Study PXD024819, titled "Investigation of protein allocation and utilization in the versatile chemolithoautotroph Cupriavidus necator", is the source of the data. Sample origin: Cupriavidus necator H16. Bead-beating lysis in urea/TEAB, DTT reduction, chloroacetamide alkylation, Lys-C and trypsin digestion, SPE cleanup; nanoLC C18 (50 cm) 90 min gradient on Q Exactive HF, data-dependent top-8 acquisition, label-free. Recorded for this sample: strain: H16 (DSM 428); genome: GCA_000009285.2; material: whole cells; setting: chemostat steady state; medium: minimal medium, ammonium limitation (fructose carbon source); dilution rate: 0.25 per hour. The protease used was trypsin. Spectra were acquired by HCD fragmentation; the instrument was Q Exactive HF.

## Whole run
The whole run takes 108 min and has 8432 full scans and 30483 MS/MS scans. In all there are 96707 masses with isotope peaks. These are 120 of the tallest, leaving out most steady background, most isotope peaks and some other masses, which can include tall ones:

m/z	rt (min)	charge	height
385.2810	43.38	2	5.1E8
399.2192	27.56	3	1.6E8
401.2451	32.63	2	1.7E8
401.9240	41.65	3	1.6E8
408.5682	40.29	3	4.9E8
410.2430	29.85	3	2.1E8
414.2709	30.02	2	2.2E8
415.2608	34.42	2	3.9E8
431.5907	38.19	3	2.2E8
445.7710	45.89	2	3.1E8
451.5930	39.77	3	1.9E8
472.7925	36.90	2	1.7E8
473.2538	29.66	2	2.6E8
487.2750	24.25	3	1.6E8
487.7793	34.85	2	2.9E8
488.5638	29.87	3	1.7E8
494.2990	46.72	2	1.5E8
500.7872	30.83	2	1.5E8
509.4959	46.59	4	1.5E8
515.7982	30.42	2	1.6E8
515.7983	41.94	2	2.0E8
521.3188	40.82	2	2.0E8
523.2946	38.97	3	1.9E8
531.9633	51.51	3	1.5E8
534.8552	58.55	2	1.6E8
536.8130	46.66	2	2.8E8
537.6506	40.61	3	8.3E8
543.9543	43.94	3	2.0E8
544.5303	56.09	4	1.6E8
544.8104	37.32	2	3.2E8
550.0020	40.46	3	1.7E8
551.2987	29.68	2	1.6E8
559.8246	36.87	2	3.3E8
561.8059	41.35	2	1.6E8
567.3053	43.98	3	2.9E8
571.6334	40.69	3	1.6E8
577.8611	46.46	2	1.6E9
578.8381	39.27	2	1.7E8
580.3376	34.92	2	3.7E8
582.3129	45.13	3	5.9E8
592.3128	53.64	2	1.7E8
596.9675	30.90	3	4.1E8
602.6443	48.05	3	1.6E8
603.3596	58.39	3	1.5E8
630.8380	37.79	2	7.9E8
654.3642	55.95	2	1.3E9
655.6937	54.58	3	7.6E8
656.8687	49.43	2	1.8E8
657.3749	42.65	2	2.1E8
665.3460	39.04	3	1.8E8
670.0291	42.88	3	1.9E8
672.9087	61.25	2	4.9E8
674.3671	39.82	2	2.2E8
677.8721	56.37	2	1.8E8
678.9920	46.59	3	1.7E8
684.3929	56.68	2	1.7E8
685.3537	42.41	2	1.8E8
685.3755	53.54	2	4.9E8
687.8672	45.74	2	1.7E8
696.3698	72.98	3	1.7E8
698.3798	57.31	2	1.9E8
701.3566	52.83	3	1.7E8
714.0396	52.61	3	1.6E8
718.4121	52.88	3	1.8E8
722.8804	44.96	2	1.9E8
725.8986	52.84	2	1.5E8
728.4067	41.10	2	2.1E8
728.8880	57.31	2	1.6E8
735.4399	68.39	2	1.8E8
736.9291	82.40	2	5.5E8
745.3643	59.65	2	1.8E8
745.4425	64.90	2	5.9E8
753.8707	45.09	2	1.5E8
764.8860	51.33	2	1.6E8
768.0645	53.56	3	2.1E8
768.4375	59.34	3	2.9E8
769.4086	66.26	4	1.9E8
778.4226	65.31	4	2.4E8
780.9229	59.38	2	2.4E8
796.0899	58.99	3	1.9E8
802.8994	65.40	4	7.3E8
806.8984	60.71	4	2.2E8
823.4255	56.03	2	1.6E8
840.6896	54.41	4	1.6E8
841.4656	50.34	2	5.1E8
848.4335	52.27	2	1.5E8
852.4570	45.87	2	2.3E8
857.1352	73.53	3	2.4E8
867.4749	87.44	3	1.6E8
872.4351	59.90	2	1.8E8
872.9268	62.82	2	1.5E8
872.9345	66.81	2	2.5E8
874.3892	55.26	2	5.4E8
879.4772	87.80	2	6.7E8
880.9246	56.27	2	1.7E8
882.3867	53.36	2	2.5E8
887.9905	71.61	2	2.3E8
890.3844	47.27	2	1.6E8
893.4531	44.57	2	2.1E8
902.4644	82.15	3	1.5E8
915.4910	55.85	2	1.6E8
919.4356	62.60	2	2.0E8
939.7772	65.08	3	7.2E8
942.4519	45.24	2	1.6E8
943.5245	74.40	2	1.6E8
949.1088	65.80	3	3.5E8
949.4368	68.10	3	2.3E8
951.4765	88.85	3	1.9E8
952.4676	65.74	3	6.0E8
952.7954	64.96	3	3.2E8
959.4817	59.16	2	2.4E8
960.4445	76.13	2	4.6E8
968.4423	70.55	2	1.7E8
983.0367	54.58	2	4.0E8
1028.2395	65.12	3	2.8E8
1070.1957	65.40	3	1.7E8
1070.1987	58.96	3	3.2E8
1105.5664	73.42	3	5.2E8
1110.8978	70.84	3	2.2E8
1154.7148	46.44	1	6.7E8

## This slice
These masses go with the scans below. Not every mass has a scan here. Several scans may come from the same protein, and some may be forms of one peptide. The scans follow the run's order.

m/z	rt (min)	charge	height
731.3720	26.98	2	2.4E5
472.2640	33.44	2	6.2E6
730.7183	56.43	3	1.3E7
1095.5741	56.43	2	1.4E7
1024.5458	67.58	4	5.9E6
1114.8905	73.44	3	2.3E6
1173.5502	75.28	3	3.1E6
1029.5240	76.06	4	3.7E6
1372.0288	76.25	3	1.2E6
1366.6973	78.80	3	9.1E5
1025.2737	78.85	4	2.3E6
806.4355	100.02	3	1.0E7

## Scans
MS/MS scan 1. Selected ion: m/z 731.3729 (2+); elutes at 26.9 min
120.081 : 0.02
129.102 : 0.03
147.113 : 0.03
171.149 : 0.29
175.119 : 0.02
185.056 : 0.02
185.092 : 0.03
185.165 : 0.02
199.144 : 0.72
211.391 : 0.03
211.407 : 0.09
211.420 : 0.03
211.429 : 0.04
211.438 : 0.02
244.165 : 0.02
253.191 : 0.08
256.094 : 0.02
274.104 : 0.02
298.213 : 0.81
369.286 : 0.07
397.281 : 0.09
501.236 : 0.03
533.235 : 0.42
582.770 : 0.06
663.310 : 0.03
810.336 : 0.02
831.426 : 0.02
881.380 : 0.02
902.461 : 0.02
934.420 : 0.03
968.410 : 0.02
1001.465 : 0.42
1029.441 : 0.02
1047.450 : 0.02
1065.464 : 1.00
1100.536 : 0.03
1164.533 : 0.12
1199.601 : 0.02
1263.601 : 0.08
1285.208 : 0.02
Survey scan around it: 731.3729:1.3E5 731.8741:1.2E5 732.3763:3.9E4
Top hit: VVVVPSAM(ox)SGETNR
Probability: 0.99
From: Aspartokinase (lysC, Q0KCA5)
Peak identities: 1065.464 y_10, 298.213 b_3, 199.144 b_2, 533.235 y_10++, 1001.465 y_10-CH4SO, 171.149 a_2, 1164.533 y_11, 397.281 b_4, 1263.601 y_12, 369.286 a_4, 582.770 y_11++, 1100.536 y_11-CH4SO, 663.310 y_6, 185.092 int. PS, 501.236 y_10-CH4SO++, 1199.601 y_12-CH4SO, 881.380 y_8, 968.410 y_9, 810.336 y_7, 175.119 y_1, 256.094 int. SGE-H2O, 1047.450 y_10-H2O, 274.104 int. SGE

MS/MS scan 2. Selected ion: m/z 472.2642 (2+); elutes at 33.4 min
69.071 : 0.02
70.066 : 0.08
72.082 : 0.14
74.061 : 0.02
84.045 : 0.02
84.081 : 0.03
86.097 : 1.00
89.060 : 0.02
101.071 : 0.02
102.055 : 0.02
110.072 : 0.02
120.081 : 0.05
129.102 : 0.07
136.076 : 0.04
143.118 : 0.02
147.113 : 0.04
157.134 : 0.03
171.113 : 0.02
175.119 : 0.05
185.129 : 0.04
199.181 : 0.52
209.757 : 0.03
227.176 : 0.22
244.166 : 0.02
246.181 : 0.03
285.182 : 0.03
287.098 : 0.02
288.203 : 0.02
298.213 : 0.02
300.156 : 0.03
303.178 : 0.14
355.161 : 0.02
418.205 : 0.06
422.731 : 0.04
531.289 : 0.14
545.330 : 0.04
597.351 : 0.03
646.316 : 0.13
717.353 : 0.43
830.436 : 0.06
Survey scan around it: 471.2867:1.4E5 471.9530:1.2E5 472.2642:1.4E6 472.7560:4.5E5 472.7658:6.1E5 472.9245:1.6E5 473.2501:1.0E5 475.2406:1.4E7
Top hit: ILADLDAGR
Probability: 0.99
From: Aspartokinase (lysC, Q0KCA5)
Peak identities: 86.097 imm. L/I, 199.181 a_2, 717.353 y_7, 227.176 b_2, 303.178 y_3, 531.289 y_5, 646.316 y_6, 418.205 y_4, 830.436 y_8, 175.119 y_1, 185.129 int. LA, 300.156 int. LAD, 157.134 int. LA-CO, 298.213 b_3

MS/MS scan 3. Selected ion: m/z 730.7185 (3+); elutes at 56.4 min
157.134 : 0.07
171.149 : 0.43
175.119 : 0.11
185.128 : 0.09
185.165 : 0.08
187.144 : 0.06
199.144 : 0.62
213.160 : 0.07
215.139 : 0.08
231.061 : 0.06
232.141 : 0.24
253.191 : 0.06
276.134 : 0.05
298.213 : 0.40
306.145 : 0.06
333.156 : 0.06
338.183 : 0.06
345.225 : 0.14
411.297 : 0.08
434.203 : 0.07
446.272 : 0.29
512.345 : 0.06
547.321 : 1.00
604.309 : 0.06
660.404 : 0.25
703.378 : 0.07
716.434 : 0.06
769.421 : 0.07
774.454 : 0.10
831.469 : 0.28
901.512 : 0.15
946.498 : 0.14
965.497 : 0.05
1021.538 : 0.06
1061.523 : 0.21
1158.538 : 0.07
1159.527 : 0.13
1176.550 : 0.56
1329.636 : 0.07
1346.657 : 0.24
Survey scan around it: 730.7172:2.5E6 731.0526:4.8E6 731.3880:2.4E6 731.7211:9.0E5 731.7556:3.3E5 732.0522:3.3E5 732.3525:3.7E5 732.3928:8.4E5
Top hit: VVVITGFQGIDDDGNITTLGR
Probability: 0.99
From: Aspartokinase (lysC, Q0KCA5)
Peak identities: 547.321 y_5, 199.144 b_2, 1176.550 y_11, 171.149 a_2, 298.213 b_3, 446.272 y_4, 831.469 y_8, 660.404 y_6, 1346.657 y_13, 232.141 y_2, 1061.523 y_10, 901.512 b_9, 946.498 y_9, 345.225 y_3, 1159.527 y_11-NH3, 175.119 y_1, 774.454 y_7, 215.139 int. IT, 185.165 int. VI-CO, 411.297 b_4, 1158.538 y_11-H2O, 434.203 int. TGFQ, 1329.636 y_13-NH3, 213.160 int. VI, 512.345 b_5, 333.156 int. GFQ, 716.434 b_7, 187.144 int. IT-CO, 306.145 int. TGF, 231.061 int. DD, 276.134 int. FQ

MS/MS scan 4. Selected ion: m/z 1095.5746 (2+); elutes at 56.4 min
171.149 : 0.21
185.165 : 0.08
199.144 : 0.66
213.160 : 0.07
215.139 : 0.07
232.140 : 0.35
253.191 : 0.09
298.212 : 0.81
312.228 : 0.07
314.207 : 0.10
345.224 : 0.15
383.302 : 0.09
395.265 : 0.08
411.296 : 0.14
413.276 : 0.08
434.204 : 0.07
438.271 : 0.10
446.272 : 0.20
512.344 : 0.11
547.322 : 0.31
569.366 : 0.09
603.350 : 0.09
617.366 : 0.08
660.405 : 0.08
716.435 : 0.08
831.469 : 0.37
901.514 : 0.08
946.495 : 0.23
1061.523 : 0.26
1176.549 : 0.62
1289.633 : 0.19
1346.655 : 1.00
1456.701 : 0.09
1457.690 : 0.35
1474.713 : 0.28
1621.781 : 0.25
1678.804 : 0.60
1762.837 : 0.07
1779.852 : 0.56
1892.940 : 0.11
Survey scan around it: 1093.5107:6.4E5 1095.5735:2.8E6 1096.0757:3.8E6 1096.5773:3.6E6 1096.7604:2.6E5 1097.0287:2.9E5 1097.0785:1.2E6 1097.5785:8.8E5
The same neutral mass as scan 3, in a different charge state and at about the same time. The peaks in common include scan 3's y_4, y_5, y_6, y_8, y_9, y_10, y_11 and y_13.
Top hit: VVVITGFQGIDDDGNITTLGR
Probability: 0.99
From: Aspartokinase (lysC, Q0KCA5)
Peak identities: 1346.655 y_13, 298.212 b_3, 199.144 b_2, 1176.549 y_11, 1678.804 y_16, 1779.852 y_17, 831.469 y_8, 1457.690 y_14-NH3, 232.140 y_2, 547.322 y_5, 1474.713 y_14, 1061.523 y_10, 1621.781 y_15, 946.495 y_9, 171.149 a_2, 446.272 y_4, 1289.633 y_12, 345.224 y_3, 411.296 b_4, 1892.940 y_18, 512.344 b_5, 314.207 int. VIT, 383.302 a_4, 1456.701 y_14-H2O, 569.366 b_6, 716.435 b_7, 413.276 int. VVIT, 901.514 b_9, 185.165 int. VI-CO, 660.405 y_6, 1762.837 y_17-NH3, 434.204 int. TGFQ, 213.160 int. VI, 215.139 int. IT, 312.228 int. VVI

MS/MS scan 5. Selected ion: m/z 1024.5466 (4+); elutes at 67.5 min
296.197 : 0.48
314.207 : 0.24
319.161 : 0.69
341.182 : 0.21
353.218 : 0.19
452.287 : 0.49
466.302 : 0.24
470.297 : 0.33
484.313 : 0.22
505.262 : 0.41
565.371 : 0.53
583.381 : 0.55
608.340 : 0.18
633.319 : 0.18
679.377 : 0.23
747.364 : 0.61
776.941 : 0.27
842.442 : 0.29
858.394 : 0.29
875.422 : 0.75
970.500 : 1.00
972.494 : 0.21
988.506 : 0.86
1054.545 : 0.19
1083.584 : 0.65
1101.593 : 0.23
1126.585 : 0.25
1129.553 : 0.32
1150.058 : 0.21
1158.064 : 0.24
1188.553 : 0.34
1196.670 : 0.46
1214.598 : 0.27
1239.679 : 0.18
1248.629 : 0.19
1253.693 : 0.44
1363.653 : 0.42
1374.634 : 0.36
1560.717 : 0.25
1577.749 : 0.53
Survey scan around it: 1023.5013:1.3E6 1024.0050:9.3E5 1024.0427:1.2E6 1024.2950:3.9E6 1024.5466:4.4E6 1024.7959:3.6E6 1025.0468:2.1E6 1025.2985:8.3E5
Top hit: ITVLGVPDKPGIAYQILGPVADANIDVDM(ox)IIQNQSVDGK isolated at M+2
Probability: 0.90
From: Aspartokinase (lysC, Q0KCA5)
Peak identities: 970.500 y_9-H2O, 988.506 y_9, 875.422 y_8, 319.161 y_3, 1083.584 y_10-H2O, 747.364 y_7, 583.381 b_6, 565.371 b_6-H2O, 1577.749 y_14, 296.197 b_3-H2O, 1363.653 y_12, 505.262 y_5, 1129.553 y_21++, 858.394 y_8-NH3, 776.941 b_15++, 1214.598 y_23++, 1560.717 y_14-NH3, 466.302 b_5-H2O, 1158.064 y_22++, 314.207 b_3, 1101.593 y_10, 484.313 b_5, 341.182 int. PDK, 1248.629 y_11, 608.340 int. PDKPGI, 633.319 y_6

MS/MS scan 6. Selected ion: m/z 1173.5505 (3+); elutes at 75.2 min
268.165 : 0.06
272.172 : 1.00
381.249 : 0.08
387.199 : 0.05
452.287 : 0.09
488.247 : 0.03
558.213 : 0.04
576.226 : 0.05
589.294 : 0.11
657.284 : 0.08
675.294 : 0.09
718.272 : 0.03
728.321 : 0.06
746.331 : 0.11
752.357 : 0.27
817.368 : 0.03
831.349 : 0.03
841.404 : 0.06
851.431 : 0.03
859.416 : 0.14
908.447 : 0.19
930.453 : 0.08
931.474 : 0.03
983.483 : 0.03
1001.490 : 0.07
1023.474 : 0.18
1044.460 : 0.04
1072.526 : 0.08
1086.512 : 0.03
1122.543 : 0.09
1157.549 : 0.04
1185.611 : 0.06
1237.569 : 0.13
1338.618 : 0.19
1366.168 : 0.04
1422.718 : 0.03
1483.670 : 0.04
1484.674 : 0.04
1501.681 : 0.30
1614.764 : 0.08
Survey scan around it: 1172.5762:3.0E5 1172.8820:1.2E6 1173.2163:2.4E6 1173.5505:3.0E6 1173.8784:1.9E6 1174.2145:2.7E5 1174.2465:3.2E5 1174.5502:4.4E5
Top hit: GGSDTSAVAIAAAIEADEC(cam)LIYTDVDGVYTTDPR isolated at M+2
Probability: 0.99
From: Aspartokinase (lysC, Q0KCA5)
Peak identities: 272.172 y_2, 1501.681 y_13, 752.357 y_6, 908.447 y_8, 1338.618 y_12, 1023.474 y_9, 859.416 b_10, 1237.569 y_11, 746.331 b_9, 589.294 y_5, 675.294 b_8, 1122.543 y_10, 1614.764 y_14, 1072.526 b_13, 930.453 b_11, 657.284 b_8-H2O, 1001.490 b_12, 1185.611 b_14, 841.404 b_10-H2O, 728.321 b_9-H2O, 387.199 y_3, 576.226 b_7, 1484.674 y_13-H2O 13C, 558.213 b_7-H2O, 1483.670 y_13-H2O, 488.247 y_4, 851.431 y_7, 983.483 b_12-H2O

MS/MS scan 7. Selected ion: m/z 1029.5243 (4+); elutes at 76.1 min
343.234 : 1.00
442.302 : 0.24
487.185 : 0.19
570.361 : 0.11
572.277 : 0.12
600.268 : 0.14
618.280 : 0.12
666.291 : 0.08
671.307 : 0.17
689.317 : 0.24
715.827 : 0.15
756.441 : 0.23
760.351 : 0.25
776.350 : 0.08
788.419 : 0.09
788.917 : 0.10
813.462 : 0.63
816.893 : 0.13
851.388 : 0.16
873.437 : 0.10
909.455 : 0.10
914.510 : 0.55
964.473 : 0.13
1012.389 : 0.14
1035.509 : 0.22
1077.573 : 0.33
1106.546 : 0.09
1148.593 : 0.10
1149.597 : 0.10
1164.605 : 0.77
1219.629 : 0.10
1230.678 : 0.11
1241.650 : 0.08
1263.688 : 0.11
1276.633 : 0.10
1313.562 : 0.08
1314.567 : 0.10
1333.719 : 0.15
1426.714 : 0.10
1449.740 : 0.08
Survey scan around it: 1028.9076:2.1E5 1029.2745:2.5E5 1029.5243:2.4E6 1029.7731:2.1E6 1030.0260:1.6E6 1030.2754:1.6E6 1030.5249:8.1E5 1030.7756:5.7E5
Top hit: ELDM(ox)LASTGEQASVALLAIALHGEDIDAVSYTGWQVPVK isolated at M+1
Probability: 0.90
From: Aspartokinase (lysC, Q0KCA5)
Peak identities: 343.234 y_3, 1164.605 y_10, 813.462 y_7, 914.510 y_8, 1077.573 y_9, 689.317 b_6, 442.302 y_4, 756.441 y_6, 487.185 b_4-H2O, 671.307 b_6-H2O, 1333.719 y_25++, 600.268 b_5-H2O, 618.280 b_5, 570.361 y_5, 1276.633 b_25++, 1149.597 y_21++, 1241.650 y_23++, 776.350 b_7, 1449.740 y_13

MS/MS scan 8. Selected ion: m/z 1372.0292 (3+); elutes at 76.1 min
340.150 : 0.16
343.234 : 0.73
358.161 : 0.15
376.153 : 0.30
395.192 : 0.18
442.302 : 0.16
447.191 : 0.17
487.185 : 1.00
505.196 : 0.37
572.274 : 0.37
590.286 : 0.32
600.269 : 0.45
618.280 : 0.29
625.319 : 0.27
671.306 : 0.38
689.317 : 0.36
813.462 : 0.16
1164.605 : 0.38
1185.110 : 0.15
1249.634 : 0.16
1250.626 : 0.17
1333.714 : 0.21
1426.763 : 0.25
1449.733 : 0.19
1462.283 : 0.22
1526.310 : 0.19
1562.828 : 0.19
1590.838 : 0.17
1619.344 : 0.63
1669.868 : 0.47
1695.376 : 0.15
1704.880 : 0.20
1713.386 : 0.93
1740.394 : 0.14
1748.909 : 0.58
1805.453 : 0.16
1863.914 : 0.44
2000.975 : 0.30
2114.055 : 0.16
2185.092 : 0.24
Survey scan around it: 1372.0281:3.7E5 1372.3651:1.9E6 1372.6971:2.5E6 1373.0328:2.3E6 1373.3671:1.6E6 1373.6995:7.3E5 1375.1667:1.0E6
Top hit: ELDM(ox)LASTGEQASVALLAIALHGEDIDAVSYTGWQVPVK
Probability: 0.99
From: Aspartokinase (lysC, Q0KCA5)
Peak identities: 487.185 b_4-H2O, 1713.386 y_33++, 343.234 y_3, 1619.344 y_31++, 1748.909 y_34++, 1669.868 y_32++, 600.269 b_5-H2O, 1863.914 y_17, 1164.605 y_10, 671.306 b_6-H2O, 505.196 b_4, 689.317 b_6, 590.286 a_5, 2000.975 y_18, 376.153 int. LDM(ox), 618.280 b_5, 625.319 b_6-CH4SO, 1426.763 y_27++, 2185.092 y_20, 1462.283 y_28++, 1333.714 y_25++, 1704.880 y_33-NH3++, 1526.310 y_29++, 1562.828 y_14, 1449.733 y_13, 1590.838 y_30++, 447.191 int. DM(ox)LA, 813.462 y_7, 2114.055 y_19, 340.150 b_3-H2O, 442.302 y_4, 1805.453 y_35++, 358.161 b_3, 1185.110 y_22++, 1740.394 y_34-NH3++

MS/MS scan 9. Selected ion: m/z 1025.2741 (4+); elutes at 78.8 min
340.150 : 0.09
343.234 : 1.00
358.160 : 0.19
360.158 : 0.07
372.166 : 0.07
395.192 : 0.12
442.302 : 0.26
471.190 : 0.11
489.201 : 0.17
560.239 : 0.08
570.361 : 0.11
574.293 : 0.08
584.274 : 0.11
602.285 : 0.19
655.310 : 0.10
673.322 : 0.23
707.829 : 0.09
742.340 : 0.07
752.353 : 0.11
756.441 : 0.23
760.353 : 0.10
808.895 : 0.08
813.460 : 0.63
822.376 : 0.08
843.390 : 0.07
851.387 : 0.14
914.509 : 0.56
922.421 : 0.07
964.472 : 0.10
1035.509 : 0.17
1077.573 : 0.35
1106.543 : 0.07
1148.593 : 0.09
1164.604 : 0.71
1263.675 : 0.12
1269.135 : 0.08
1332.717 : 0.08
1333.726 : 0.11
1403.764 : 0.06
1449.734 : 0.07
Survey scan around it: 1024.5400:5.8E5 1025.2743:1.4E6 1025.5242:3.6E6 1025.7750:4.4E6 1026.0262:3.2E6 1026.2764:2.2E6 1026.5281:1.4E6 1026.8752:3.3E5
Relative to scan 8, the neutral mass is about 16.00 Da lighter. Recurring here: that scan's b_3, y_3, y_4, y_7, y_10 and y_13. Moved by the same mass: scan 8's b_4 to 489.201, b_5 to 602.285, b_6 to 673.322.
Top hit: ELDMLASTGEQASVALLAIALHGEDIDAVSYTGWQVPVK
Probability: 0.90
From: Aspartokinase (lysC, Q0KCA5)
Peak identities: 343.234 y_3, 1164.604 y_10, 813.460 y_7, 914.509 y_8, 1077.573 y_9, 442.302 y_4, 756.441 y_6, 673.322 b_6, 358.160 b_3, 602.285 b_5, 489.201 b_4, 1263.675 y_11, 584.274 b_5-H2O, 471.190 b_4-H2O, 570.361 y_5, 760.353 b_7, 655.310 b_6-H2O, 340.150 b_3-H2O, 574.293 y_10-NH3++, 742.340 b_7-H2O, 360.158 int. LDM, 372.166 int. GWQ, 843.390 b_8-H2O, 1449.734 y_13

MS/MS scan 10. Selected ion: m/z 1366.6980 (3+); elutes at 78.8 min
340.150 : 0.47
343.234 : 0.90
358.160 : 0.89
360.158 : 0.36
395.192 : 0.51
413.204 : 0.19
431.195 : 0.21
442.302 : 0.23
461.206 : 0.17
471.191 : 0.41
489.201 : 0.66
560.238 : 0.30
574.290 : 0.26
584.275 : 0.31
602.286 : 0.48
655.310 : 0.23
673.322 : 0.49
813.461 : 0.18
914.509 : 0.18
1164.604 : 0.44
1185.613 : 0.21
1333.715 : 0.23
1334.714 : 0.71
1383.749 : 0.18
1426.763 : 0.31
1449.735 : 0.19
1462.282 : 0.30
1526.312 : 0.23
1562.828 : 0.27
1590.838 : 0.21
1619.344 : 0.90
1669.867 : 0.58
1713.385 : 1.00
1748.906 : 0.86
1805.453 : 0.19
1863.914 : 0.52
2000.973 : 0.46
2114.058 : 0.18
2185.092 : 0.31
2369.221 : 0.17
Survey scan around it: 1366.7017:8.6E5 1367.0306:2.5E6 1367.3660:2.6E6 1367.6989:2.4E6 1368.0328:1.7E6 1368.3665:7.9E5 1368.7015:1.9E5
The same neutral mass as scan 9, at another charge and at about the same time. Shared peaks include scan 9's b_5, b_6, y_3, y_4, y_7, y_8, y_10 and y_13.
Top hit: ELDMLASTGEQASVALLAIALHGEDIDAVSYTGWQVPVK
Probability: 0.99
From: Aspartokinase (lysC, Q0KCA5)
Peak identities: 1713.385 y_33++, 343.234 y_3, 1619.344 y_31++, 358.160 b_3, 1748.906 y_34++, 1334.714 y_12, 489.201 b_4, 1669.867 y_32++, 1863.914 y_17, 673.322 b_6, 602.286 b_5, 340.150 b_3-H2O, 2000.973 y_18, 1164.604 y_10, 471.191 b_4-H2O, 360.158 int. LDM, 2185.092 y_20, 1426.763 y_27++, 584.275 b_5-H2O, 1462.282 y_28++, 1562.828 y_14, 574.290 y_10-NH3++, 1526.312 y_29++, 442.302 y_4, 1333.715 y_25++, 655.310 b_6-H2O, 1590.838 y_30++, 431.195 int. DMLA, 1449.735 y_13, 1805.453 y_35++, 813.461 y_7, 914.509 y_8, 2114.058 y_19, 461.206 a_4, 2369.221 y_22

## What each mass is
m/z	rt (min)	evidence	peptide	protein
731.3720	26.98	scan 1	VVVVPSAM(ox)SGETNR	lysC
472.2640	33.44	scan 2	ILADLDAGR	lysC
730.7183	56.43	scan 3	VVVITGFQGIDDDGNITTLGR	lysC
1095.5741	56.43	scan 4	VVVITGFQGIDDDGNITTLGR	lysC
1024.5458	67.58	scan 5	ITVLGVPDKPGIAYQILGPVADANIDVDM(ox)IIQNQSVDGK isolated at M+2	lysC
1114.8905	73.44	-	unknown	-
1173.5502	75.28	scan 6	GGSDTSAVAIAAAIEADEC(cam)LIYTDVDGVYTTDPR isolated at M+2	lysC
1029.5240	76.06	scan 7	ELDM(ox)LASTGEQASVALLAIALHGEDIDAVSYTGWQVPVK isolated at M+1	lysC
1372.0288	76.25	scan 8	ELDM(ox)LASTGEQASVALLAIALHGEDIDAVSYTGWQVPVK	lysC
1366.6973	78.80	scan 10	ELDMLASTGEQASVALLAIALHGEDIDAVSYTGWQVPVK	lysC
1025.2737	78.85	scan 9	ELDMLASTGEQASVALLAIALHGEDIDAVSYTGWQVPVK	lysC
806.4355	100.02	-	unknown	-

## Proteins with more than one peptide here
- Scans 1, 2, 3, 4, 5, 6, 7, 8, 9 and 10: 6 peptides of Aspartokinase (lysC, Q0KCA5). These scans cover residues 36-49, 65-103, 121-184 and 274-312 of its 416 residues.